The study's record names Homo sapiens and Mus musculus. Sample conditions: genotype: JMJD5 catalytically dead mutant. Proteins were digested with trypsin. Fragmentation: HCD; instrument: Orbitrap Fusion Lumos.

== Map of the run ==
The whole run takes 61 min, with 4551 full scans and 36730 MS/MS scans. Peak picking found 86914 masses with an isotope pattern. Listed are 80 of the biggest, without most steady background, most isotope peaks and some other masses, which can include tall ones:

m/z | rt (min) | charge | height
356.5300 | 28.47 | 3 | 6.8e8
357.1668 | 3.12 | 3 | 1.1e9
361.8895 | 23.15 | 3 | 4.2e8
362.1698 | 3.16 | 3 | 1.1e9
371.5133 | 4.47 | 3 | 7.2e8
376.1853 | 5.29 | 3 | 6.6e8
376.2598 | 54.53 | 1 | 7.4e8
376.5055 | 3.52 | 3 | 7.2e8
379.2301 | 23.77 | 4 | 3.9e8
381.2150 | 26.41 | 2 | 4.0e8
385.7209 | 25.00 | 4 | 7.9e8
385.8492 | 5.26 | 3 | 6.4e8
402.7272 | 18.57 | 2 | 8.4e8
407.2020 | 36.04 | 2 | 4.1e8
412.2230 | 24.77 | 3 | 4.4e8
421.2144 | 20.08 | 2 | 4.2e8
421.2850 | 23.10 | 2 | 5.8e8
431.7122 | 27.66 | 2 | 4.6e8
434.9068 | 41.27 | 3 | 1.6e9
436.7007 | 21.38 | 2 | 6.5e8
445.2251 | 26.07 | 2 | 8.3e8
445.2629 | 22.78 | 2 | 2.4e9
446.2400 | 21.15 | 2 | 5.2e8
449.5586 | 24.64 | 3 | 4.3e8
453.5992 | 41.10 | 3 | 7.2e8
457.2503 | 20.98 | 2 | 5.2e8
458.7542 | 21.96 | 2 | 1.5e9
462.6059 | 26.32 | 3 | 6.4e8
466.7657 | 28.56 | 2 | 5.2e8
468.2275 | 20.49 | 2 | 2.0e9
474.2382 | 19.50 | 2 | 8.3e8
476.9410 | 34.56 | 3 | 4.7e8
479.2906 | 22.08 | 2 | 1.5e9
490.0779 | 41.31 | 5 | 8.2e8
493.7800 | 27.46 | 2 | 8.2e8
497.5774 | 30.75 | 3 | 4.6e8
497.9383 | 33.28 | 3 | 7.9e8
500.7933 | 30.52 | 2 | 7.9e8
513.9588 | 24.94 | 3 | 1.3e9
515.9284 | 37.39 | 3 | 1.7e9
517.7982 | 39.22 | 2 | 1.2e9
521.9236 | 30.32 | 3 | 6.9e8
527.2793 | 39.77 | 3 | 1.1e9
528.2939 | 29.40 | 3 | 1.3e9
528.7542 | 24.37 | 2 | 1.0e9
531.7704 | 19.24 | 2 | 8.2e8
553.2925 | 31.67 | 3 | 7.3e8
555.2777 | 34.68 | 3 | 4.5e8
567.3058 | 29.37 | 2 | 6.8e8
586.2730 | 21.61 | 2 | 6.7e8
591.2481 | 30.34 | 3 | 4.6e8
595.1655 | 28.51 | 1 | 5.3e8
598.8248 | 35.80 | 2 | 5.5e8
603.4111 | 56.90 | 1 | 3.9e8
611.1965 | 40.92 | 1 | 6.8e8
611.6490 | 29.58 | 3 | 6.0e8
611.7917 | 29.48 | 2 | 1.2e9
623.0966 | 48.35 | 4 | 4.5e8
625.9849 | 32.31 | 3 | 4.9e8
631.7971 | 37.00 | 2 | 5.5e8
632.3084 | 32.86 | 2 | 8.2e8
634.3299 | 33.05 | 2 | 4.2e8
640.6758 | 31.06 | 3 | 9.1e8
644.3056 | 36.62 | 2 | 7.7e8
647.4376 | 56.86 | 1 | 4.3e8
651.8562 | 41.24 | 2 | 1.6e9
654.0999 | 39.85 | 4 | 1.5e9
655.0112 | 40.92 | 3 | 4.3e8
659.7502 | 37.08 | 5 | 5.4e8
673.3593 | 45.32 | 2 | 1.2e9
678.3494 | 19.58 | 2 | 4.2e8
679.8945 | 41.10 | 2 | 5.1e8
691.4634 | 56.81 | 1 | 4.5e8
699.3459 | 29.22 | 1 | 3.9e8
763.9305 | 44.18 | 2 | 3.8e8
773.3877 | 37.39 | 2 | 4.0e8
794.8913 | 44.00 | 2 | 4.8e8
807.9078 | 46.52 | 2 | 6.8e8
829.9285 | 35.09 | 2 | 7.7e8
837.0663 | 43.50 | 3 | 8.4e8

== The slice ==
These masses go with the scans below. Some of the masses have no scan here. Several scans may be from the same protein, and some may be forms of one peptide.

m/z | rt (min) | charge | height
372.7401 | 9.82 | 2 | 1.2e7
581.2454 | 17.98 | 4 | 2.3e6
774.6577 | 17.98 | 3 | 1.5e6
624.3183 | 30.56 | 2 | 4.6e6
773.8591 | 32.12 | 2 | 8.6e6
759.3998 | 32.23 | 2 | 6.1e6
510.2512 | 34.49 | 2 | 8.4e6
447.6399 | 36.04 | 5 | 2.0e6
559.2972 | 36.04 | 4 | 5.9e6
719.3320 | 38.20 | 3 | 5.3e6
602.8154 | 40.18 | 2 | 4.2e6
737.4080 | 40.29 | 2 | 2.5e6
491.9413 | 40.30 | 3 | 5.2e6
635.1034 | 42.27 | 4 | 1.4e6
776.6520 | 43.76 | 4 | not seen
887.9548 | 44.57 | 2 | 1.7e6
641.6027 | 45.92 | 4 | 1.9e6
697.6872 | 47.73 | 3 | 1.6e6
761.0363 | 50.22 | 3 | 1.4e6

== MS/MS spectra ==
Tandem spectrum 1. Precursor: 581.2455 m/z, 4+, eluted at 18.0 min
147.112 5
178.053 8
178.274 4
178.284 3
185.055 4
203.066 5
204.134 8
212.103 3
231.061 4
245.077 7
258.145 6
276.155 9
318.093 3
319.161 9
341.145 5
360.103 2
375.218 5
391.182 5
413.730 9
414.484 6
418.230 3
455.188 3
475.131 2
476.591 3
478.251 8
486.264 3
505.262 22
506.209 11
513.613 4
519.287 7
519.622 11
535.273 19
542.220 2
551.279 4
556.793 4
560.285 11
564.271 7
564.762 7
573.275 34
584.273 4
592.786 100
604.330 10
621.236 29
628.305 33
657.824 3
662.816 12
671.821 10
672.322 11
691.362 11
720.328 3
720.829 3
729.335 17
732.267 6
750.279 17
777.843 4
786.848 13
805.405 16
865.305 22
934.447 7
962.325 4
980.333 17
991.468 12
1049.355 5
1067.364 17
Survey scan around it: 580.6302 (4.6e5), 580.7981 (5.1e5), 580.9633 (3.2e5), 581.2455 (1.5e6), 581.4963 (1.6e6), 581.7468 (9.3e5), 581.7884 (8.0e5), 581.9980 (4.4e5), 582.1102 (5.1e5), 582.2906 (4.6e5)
Matched peaks:
147.112: y1
276.155: y2
391.182: y3
506.209: y4
621.236: y5
750.279: y6
865.305: y7
980.333: y8
1067.364: y9
413.730: b7(2+)
478.251: b8(2+)
535.273: b9(2+)
592.786: b10(2+)
628.305: b11(2+)
671.821: b12(2+)
729.335: b13(2+)
786.848: b14(2+)
258.145: y2-18
732.267: y6-18
962.325: y8-18
1049.355: y9-18
584.273: b10-17(2+)
662.816: b12-18(2+)
720.328: b13-18(2+)
777.843: b14-18(2+)
185.055: internal SD-18
203.066: internal SD
231.061: internal DD
245.077: internal ED
318.093: internal SDD
360.103: internal DDE
475.131: internal DDED
672.322: b12(2+) iso1
720.829: b13-18(2+) iso1
Ranking: {"GRLVREDENDASDDEDDDEK": "99%"}

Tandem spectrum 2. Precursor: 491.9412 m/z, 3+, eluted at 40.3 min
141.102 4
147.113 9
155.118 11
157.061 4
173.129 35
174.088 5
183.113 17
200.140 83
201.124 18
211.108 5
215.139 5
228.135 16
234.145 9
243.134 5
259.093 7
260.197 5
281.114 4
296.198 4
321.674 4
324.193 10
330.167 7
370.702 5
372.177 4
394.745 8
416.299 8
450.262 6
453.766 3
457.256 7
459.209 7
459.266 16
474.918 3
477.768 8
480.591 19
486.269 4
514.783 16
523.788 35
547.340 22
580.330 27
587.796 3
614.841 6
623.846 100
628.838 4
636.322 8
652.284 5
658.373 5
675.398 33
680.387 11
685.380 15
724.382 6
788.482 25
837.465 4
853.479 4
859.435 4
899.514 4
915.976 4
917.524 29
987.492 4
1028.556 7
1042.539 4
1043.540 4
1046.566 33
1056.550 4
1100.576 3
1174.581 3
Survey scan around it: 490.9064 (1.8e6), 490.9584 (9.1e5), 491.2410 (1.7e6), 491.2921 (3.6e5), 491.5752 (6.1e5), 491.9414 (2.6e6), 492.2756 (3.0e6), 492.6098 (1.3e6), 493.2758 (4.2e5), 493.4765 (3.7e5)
Matched peaks:
147.113: y1
260.197: y2
416.299: y3
547.340: y4
675.398: y5
788.482: y6
394.745: y6(2+)
917.524: y7
459.266: y7(2+)
1046.566: y8
523.788: y8(2+)
580.330: y9(2+)
623.846: y10(2+)
680.387: y11(2+)
228.135: b2
658.373: y5-17
899.514: y7-18
450.262: y7-18(2+)
1028.556: y8-18
514.783: y8-18(2+)
614.841: y10-18(2+)
211.108: b2-17
200.140: a2
486.269: p-17(3+)
173.129: internal LS-28
183.113: internal LS-18
201.124: internal LS
215.139: internal LE-28
243.134: internal LE
259.093: internal EE
330.167: internal SLE
372.177: internal LEE
459.209: internal SLEE
Ranking: {"NLSLEELQMRLK": "99%"}

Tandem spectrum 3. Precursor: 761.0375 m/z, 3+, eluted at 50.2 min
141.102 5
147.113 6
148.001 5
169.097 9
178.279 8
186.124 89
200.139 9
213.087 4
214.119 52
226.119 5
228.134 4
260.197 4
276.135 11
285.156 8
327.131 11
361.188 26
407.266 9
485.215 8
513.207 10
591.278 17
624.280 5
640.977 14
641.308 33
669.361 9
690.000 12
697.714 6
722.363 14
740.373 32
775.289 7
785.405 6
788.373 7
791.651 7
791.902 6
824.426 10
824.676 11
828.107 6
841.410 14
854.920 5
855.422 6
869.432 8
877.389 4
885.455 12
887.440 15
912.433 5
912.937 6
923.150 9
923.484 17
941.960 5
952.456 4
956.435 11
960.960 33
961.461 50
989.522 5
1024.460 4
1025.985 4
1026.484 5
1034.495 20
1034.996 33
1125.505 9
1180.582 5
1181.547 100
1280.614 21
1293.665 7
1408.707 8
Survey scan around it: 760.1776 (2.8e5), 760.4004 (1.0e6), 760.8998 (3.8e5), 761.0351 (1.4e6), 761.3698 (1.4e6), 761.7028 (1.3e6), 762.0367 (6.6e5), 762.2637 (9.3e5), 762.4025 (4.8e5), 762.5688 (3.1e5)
Matched peaks:
147.113: y1
260.197: y2
407.266: y3
669.361: y5
841.410: y7
956.435: y8
1181.547: y10
591.278: y10(2+)
1280.614: y11
1408.707: y12
854.920: y14(2+)
912.433: y15(2+)
960.960: y16(2+)
640.977: y16(3+)
1034.495: y17(2+)
690.000: y17(3+)
214.119: b2
361.188: b3
952.456: y16-17(2+)
1025.985: y17-17(2+)
1180.582: b10-17
186.124: a2
213.087: internal PD
226.119: internal PQ
327.131: internal PDN
513.207: internal PDNW
641.308: internal PDNWK
740.373: internal PDNWKV
855.422: y14(2+) iso1
912.937: y15(2+) iso1
961.461: y16(2+) iso1
1026.484: y17-17(2+) iso1
1034.996: y17(2+) iso1
Ranking: {"NVFPDNWKVPQDGDFDFLK": "99%"}

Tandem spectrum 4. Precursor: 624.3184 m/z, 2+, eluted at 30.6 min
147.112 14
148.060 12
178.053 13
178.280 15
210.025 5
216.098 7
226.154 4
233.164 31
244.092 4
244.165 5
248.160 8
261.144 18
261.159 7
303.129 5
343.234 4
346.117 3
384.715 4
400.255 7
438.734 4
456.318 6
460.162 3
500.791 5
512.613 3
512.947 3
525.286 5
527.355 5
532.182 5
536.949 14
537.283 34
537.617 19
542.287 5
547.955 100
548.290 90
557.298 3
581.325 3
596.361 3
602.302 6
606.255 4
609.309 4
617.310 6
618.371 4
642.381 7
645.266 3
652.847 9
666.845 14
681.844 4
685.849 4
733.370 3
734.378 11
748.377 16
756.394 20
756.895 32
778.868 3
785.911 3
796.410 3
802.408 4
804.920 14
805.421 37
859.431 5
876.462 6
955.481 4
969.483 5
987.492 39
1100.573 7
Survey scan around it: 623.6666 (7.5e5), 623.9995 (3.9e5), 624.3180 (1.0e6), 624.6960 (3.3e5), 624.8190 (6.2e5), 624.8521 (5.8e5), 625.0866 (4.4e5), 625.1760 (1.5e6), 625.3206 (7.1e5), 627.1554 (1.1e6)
Matched peaks:
148.060: y1
261.144: y2
606.255: y5
343.234: b3
456.318: b4
527.355: b5
642.381: b6
802.408: b7
859.431: b8
987.492: b9
1100.573: b10
969.483: b9-18
Ranking: {"KITIADC(cam)GQLE": "99%"}

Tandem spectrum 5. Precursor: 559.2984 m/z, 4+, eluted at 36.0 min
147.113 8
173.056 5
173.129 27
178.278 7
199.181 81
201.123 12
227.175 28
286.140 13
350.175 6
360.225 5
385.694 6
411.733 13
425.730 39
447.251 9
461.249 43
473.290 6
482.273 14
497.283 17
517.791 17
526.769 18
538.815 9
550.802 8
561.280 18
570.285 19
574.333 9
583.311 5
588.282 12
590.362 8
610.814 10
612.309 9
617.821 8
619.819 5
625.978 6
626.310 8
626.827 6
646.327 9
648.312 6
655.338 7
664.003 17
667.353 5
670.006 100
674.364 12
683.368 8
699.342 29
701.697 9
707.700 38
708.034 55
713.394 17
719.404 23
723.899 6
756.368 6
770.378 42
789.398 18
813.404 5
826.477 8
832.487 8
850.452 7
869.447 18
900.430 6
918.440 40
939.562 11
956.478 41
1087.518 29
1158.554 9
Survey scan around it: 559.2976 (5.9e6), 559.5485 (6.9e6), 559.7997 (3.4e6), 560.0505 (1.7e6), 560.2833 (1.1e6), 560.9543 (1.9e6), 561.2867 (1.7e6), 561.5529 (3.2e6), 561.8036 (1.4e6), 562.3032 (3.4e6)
Matched peaks:
147.113: y1
360.225: y3
497.283: y4
612.309: y5
699.342: y6
350.175: y6(2+)
770.378: y7
385.694: y7(2+)
869.447: y8
956.478: y9
1087.518: y10
1158.554: y11
648.312: y12(2+)
646.327: y18(3+)
670.006: y19(3+)
707.700: y20(3+)
227.175: b2
939.562: b9
538.815: b10(2+)
574.333: b11(2+)
683.368: b13(2+)
674.364: b13-18(2+)
723.899: b14-18(2+)
199.181: a2
708.034: y20(3+) iso1
Ranking: {"LLASVRALDHAMSVASDHNVK": "99%"}

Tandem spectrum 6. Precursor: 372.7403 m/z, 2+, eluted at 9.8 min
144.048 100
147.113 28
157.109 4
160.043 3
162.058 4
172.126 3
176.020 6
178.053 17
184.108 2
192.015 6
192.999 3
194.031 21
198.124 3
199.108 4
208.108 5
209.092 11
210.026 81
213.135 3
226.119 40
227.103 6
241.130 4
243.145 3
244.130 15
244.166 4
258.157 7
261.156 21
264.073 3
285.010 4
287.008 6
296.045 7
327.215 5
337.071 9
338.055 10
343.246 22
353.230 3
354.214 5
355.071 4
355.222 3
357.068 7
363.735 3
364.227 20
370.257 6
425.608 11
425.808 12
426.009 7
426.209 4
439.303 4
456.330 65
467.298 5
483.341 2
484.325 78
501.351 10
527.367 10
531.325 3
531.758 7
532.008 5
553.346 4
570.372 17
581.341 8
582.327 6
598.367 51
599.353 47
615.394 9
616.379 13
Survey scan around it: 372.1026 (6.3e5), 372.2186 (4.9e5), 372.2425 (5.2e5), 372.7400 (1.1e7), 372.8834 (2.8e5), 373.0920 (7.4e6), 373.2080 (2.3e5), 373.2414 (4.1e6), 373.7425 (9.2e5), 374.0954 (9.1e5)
Matched peaks: nothing assigned
Ranking: no confident match

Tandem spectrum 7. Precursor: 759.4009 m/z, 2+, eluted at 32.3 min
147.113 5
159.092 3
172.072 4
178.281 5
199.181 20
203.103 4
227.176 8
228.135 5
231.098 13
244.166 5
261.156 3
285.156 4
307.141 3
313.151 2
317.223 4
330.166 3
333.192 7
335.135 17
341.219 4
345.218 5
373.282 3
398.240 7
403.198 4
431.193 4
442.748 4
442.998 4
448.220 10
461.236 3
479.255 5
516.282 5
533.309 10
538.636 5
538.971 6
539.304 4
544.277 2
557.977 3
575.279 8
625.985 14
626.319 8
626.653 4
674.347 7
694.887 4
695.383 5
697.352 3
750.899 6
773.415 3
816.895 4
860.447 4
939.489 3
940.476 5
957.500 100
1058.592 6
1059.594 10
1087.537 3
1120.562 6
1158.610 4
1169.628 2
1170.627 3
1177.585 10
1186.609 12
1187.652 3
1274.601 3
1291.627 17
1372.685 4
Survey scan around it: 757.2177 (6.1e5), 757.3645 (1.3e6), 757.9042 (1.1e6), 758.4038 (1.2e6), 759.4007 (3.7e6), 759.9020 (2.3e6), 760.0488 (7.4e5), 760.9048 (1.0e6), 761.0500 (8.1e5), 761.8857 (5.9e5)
Matched peaks:
147.113: y1
261.156: y2
461.236: y4
575.279: y5
674.347: y6
773.415: y7
860.447: y8
957.500: y9
479.255: y9(2+)
1120.562: y10
1177.585: y11
1291.627: y12
227.176: b2
341.219: b3
398.240: b4
939.489: y9-18
940.476: y9-17
1274.601: y12-17
544.277: b5-17
199.181: a2
172.072: internal NG
228.135: internal IN
285.156: internal ING
335.135: internal NGY
448.220: internal INGY
Ranking: {"LINGYPSVVNAENK": "99%"}

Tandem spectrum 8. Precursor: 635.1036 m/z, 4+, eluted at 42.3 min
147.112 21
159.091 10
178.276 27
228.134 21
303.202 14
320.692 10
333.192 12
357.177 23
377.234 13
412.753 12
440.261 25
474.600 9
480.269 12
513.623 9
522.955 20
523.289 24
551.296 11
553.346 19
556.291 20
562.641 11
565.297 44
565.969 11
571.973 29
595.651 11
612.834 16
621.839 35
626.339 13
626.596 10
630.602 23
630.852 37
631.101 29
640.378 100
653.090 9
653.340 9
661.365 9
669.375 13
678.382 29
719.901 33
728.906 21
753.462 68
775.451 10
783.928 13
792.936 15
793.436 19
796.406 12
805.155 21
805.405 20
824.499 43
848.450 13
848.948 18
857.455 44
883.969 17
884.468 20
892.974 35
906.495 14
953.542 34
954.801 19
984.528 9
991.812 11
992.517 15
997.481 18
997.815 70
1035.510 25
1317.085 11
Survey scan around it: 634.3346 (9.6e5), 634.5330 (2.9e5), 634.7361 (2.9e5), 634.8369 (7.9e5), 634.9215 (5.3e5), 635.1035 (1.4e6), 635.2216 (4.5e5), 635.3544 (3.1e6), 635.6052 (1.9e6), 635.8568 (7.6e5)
Matched peaks:
147.112: y1
303.202: y3
440.261: y4
553.346: y5
640.378: y6
320.692: y6(2+)
753.462: y7
377.234: y7(2+)
824.499: y8
412.753: y8(2+)
953.542: y9
565.297: b10(2+)
621.839: b11(2+)
678.382: b12(2+)
728.906: b13(2+)
792.936: b14(2+)
857.455: b15(2+)
571.973: b15(3+)
892.974: b16(2+)
595.651: b16(3+)
556.291: b10-18(2+)
612.834: b11-18(2+)
669.375: b12-18(2+)
719.901: b13-18(2+)
783.928: b14-18(2+)
848.450: b15-18(2+)
848.948: b15-17(2+)
883.969: b16-18(2+)
884.468: b16-17(2+)
984.528: b18-17(2+)
630.602: p-18(4+)
630.852: p-17(4+)
631.101: p-17(4+) iso1
793.436: b14(2+) iso1
Ranking: {"EAAHSNRILHLLTQEALSIHGVK": "99%"}

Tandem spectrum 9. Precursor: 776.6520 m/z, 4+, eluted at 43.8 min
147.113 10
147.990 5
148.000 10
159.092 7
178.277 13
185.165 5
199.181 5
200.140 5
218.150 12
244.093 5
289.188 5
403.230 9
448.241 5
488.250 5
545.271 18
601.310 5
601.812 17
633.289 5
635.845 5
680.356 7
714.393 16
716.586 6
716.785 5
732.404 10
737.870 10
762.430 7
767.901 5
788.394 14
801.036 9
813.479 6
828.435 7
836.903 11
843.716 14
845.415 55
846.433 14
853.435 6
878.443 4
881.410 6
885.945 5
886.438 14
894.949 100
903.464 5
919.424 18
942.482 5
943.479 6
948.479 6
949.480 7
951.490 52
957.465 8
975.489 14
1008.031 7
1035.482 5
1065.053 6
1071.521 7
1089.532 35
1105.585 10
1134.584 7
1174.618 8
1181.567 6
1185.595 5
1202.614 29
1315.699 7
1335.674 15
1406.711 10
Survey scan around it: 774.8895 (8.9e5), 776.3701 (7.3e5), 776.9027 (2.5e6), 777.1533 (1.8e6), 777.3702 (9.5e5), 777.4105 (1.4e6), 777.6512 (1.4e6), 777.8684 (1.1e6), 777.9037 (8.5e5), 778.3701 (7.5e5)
Matched peaks:
147.113: y1
218.150: y2
289.188: y3
403.230: y4
680.356: y12(2+)
737.870: y13(2+)
788.394: y14(2+)
845.415: y15(2+)
894.949: y16(2+)
951.490: y17(2+)
1008.031: y18(2+)
1065.053: y19(2+)
732.404: b6
975.489: b8
488.250: b8(2+)
1089.532: b9
545.271: b9(2+)
1202.614: b10
601.812: b10(2+)
1315.699: b11
200.140: y2-18
886.438: y8-18
836.903: y15-17(2+)
885.945: y16-18(2+)
942.482: y17-18(2+)
601.310: b5-18
714.393: b6-18
828.435: b7-18
1071.521: b9-18
1185.595: b10-17
1174.618: a10
244.093: internal NE
Ranking: {"EAVRYINENLIVNTDELGRDC(cam)LINAAK": "99%"}

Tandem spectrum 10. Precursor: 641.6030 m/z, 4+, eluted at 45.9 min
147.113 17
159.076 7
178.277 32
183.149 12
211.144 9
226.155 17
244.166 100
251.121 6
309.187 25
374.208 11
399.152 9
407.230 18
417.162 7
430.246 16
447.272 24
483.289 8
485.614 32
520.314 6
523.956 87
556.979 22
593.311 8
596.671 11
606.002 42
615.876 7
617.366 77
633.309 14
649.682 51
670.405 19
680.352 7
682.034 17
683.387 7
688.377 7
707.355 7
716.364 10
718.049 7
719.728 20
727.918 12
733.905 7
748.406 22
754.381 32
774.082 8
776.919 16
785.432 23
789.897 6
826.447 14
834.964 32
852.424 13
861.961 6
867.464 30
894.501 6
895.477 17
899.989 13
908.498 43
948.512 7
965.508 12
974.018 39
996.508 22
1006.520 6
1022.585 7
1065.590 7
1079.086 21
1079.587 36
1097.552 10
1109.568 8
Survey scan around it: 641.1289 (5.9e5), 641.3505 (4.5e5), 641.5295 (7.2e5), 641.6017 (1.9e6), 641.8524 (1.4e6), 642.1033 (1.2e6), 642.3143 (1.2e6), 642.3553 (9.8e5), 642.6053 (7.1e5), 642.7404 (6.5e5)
Matched peaks:
147.113: y1
244.166: y2
407.230: y3
520.314: y4
617.366: y5
309.187: y5(2+)
748.406: y6
895.477: y7
1109.568: y9
670.405: b11(2+)
447.272: b11(3+)
727.918: b12(2+)
485.614: b12(3+)
785.432: b13(2+)
523.956: b13(3+)
834.964: b14(2+)
556.979: b14(3+)
908.498: b15(2+)
606.002: b15(3+)
974.018: b16(2+)
649.682: b16(3+)
682.034: b17(3+)
1079.086: b18(2+)
719.728: b18(3+)
774.082: b19(3+)
226.155: y2-18
776.919: b13-17(2+)
826.447: b14-17(2+)
899.989: b15-17(2+)
965.508: b16-17(2+)
183.149: internal PL-28
211.144: internal PL
374.208: internal PLY
1079.587: b18(2+) iso1
Ranking: {"ALLLRMRRTLDDDVFMPLYPK": "99%"}

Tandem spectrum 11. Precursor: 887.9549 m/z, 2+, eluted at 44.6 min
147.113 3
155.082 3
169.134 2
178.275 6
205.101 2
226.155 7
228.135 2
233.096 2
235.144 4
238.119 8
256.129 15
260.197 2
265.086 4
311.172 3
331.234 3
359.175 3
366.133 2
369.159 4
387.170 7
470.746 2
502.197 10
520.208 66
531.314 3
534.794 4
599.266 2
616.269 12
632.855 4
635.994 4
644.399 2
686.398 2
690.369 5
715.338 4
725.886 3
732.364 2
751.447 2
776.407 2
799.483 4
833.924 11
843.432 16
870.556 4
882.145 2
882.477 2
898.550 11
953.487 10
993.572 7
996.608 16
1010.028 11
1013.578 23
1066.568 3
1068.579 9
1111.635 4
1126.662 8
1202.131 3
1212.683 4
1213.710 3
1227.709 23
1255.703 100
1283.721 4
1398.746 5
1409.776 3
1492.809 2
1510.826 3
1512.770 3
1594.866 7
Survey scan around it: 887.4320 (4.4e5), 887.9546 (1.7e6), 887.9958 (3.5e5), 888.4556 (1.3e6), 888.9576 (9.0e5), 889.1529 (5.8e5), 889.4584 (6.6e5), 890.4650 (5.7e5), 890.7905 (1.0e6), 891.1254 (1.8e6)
Matched peaks:
265.086: y2
366.133: y3
520.208: y5
1512.770: y14
686.398: b6
799.483: b7
898.550: b8
1013.578: b9
1126.662: b10
1255.703: b11
1409.776: b13
1510.826: b14
502.197: y5-18
1492.809: b14-18
235.144: a2
870.556: a8
1227.709: a11
155.082: internal PG
205.101: internal TM-28
233.096: internal TM
238.119: internal PGT-18
256.129: internal PGT
387.170: internal PGTM
Ranking: {"YVPRAVLVDLEPGTMD": "99%"}

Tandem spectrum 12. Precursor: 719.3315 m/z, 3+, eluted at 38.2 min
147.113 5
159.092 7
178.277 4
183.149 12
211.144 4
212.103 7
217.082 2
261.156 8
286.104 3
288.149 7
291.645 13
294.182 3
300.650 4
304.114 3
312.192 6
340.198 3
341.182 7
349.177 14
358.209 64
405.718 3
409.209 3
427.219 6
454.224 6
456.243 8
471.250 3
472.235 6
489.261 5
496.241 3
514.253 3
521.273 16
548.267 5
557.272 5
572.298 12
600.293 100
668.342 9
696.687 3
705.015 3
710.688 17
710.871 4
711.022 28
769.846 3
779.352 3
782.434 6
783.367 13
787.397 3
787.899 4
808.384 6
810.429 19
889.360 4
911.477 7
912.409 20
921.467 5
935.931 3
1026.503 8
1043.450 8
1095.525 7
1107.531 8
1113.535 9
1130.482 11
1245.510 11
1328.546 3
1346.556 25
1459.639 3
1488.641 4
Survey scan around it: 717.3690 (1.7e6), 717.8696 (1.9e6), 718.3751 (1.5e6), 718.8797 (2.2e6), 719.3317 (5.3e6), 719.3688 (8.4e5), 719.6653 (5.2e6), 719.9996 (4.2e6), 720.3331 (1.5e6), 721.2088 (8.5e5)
Matched peaks:
147.113: y1
261.156: y2
358.209: y3
521.273: y4
668.342: y5
783.367: y6
912.409: y7
1043.450: y8
1130.482: y9
1245.510: y10
1346.556: y11
1459.639: y12
288.149: b2
472.235: b4
600.293: b5
300.650: b5(2+)
349.177: b6(2+)
810.429: b7
405.718: b7(2+)
911.477: b8
456.243: b8(2+)
1026.503: b9
1113.535: b10
557.272: b10(2+)
1488.641: b13
340.198: y3-18
341.182: y3-17
1328.546: y11-18
769.846: y13-18(2+)
454.224: b4-18
291.645: b5-18(2+)
1095.525: b10-18
548.267: b10-18(2+)
572.298: a5
782.434: a7
183.149: internal PL-28
211.144: internal PL
212.103: internal PN
217.082: internal TD
286.104: internal TDS-18
294.182: internal PLT-18
304.114: internal TDS
312.192: internal PLT
427.219: internal PLTD
514.253: internal PLTDS
Ranking: {"RMPSQPLTDSMEDFYPNK": "99%"}

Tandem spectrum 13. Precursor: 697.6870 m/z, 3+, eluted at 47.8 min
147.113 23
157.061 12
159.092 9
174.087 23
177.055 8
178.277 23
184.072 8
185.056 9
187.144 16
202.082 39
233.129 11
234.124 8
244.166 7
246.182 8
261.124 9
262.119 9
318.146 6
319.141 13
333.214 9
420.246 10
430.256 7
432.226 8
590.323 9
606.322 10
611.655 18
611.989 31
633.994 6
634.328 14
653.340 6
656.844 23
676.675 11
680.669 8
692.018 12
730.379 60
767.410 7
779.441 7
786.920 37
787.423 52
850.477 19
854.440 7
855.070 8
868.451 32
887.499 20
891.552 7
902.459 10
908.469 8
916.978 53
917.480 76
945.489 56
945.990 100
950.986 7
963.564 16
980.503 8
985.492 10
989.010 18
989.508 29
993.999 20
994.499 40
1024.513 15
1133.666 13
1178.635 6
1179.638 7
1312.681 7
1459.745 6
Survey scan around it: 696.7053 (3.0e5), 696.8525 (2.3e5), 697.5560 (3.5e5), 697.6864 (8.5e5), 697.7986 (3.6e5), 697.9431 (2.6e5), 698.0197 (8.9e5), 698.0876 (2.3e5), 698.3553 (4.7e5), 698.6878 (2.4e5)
Matched peaks:
147.113: y1
246.182: y2
333.214: y3
420.246: y4
606.322: y5
1312.681: y10
656.844: y10(2+)
1459.745: y11
730.379: y11(2+)
786.920: y12(2+)
868.451: y13(2+)
916.978: y14(2+)
611.655: y14(3+)
945.489: y15(2+)
989.010: y16(2+)
202.082: b2
432.226: y7-18(2+)
908.469: y14-17(2+)
184.072: b2-18
185.056: b2-17
174.087: a2
233.129: internal PY-28
261.124: internal PY
318.146: internal GPY
159.092: immonium W
611.989: y14(3+) iso1
787.423: y12(2+) iso1
917.480: y14(2+) iso1
945.990: y15(2+) iso1
989.508: y16(2+) iso1
Ranking: {"NSGPYLFFQRQFWSSVK": "99%"}

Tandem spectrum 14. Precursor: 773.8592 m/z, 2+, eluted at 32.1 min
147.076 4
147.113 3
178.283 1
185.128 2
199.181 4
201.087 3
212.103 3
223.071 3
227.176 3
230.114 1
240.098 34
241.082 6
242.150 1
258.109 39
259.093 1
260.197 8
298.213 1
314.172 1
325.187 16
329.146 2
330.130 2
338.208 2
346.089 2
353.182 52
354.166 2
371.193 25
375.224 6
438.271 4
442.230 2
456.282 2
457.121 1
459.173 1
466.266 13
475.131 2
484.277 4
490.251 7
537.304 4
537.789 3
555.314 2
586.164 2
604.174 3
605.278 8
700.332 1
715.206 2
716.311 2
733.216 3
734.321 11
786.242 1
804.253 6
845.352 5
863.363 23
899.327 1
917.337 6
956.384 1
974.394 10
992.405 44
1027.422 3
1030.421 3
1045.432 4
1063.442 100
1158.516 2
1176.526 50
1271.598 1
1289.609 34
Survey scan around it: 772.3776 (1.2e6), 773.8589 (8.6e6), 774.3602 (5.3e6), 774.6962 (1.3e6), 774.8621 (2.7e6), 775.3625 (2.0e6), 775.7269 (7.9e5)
Matched peaks:
147.113: y1
260.197: y2
375.224: y3
490.251: y4
605.278: y5
734.321: y6
863.363: y7
992.405: y8
1063.442: y9
1176.526: y10
1289.609: y11
258.109: b2
371.193: b3
484.277: b4
555.314: b5
716.311: y6-18
845.352: y7-18
974.394: y8-18
1045.432: y9-18
1158.516: y10-18
1271.598: y11-18
700.332: y12-18(2+)
240.098: b2-18
241.082: b2-17
353.182: b3-18
354.166: b3-17
466.266: b4-18
537.304: b5-18
230.114: a2
456.282: a4
185.128: internal LA
199.181: internal LL-28
201.087: internal AE
227.176: internal LL
242.150: internal QL
259.093: internal EE
298.213: internal LLA
314.172: internal LAE
330.130: internal AEE
346.089: internal DDD
459.173: internal AEEE
475.131: internal EDDD
Ranking: {"EQLLAEEEDDDLK": "99%"}

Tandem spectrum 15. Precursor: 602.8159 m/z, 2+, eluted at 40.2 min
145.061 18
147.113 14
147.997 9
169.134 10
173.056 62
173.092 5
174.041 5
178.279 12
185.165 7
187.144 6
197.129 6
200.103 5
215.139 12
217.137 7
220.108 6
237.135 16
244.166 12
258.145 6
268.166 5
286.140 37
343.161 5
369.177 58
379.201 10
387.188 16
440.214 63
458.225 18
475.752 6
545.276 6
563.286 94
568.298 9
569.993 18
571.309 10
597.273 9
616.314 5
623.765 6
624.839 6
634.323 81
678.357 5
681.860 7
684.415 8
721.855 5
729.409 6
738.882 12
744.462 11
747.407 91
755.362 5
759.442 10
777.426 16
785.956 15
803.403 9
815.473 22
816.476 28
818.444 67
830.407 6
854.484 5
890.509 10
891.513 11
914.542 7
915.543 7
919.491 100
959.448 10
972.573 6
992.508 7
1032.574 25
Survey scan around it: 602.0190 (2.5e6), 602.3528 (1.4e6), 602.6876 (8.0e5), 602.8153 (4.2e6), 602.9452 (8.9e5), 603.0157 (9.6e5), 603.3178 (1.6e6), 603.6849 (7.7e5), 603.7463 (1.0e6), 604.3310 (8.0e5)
Matched peaks:
147.113: y1
634.323: y5
747.407: y6
818.444: y7
387.188: b3
458.225: b4
571.309: b5
616.314: y5-18
369.177: b3-18
440.214: b4-18
Ranking: {"EEKALNLEMK": "90%"}
Further peaks fit a co-eluting peptide: AQIHDLVLVGGSTRIPK, charge 3, m/z 602.02; its peaks: b2 200.103, y2 244.166, b6 678.357, b7 777.426, y8 815.473, b8 890.509, y9 914.542

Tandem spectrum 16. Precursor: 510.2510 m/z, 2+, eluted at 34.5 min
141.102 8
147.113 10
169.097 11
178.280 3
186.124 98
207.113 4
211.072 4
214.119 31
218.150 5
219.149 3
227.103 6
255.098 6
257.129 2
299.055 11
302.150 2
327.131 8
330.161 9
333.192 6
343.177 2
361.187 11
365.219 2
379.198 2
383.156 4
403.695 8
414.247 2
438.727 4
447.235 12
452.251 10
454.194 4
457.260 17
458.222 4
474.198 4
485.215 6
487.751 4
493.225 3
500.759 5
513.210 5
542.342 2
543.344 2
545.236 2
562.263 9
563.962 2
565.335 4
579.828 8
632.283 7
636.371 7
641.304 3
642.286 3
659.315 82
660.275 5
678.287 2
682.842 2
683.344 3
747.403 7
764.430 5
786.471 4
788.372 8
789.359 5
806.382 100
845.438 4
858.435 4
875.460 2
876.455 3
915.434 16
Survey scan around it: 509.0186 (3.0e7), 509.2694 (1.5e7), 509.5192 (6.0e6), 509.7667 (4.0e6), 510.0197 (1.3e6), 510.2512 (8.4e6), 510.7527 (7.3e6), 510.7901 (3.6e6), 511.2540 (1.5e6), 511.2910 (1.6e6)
Relative to scan 3, this peptide measures about 1261.60 Da lighter. Shared peaks include that scan's b2, b3 and y1. Shifted by that mass, divided by the ion's charge: scan 3's y16(2+) to 330.161 (y5(2+) here), y17(2+) to 403.695 (y6(2+) here).
Matched peaks:
147.113: y1
333.192: y2
447.235: y3
562.263: y4
659.315: y5
330.161: y5(2+)
806.382: y6
403.695: y6(2+)
214.119: b2
361.187: b3
545.236: y4-17
641.304: y5-18
642.286: y5-17
788.372: y6-18
789.359: y6-17
343.177: b3-18
186.124: a2
327.131: internal PDN
474.198: internal FPDN
513.210: internal PDNW
Ranking: {"NVFPDNWK": "99%"}

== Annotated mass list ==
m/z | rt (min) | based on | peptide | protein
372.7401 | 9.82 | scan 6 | not assigned | -
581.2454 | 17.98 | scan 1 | GRLVREDENDASDDEDDDEK | PAXBP1
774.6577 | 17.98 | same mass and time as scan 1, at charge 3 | GRLVREDENDASDDEDDDEK | PAXBP1
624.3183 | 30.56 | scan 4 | KITIADC(cam)GQLE | PPIA
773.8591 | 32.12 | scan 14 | EQLLAEEEDDDLK | LRCH2
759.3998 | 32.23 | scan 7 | LINGYPSVVNAENK | PAXBP1
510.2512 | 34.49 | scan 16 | NVFPDNWK | STK3
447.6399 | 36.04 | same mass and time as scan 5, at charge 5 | LLASVRALDHAMSVASDHNVK | PAXBP1
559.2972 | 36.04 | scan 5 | LLASVRALDHAMSVASDHNVK | PAXBP1
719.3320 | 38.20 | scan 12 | RMPSQPLTDSMEDFYPNK | LRCH2
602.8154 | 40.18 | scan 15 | EEKALNLEMK | WDR87
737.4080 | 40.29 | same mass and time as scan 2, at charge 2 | NLSLEELQMRLK | STK3
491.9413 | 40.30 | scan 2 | NLSLEELQMRLK | STK3
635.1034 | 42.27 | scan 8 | EAAHSNRILHLLTQEALSIHGVK | ALDH18A1
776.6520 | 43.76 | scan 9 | EAVRYINENLIVNTDELGRDC(cam)LINAAK | TCP1
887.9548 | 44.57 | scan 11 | YVPRAVLVDLEPGTMD | TUBB4B (or a close relative)
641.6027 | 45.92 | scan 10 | ALLLRMRRTLDDDVFMPLYPK | PAXBP1
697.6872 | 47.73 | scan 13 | NSGPYLFFQRQFWSSVK | PAXBP1
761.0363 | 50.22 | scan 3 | NVFPDNWKVPQDGDFDFLK | STK3

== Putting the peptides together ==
- Scans 1, 5, 7, 10 and 13: 5 peptides of PAX3- and PAX7-binding protein 1 (PAXBP1, Q9Y5B6). These scans cover residues 251-270, 714-727, 735-755, 762-778 and 888-908 of its 917 residues.
- Scans 2, 3 and 16: 3 peptides of Serine/threonine-protein kinase 3 (STK3, Q13188). These scans cover residues 423-453 of its 491 residues.
- Scans 12 and 14: 2 peptides of Leucine-rich repeat and calponin homology domain-containing protein 2 (LRCH2, Q5VUJ6). These scans cover residues 324-341 and 456-468 of its 765 residues.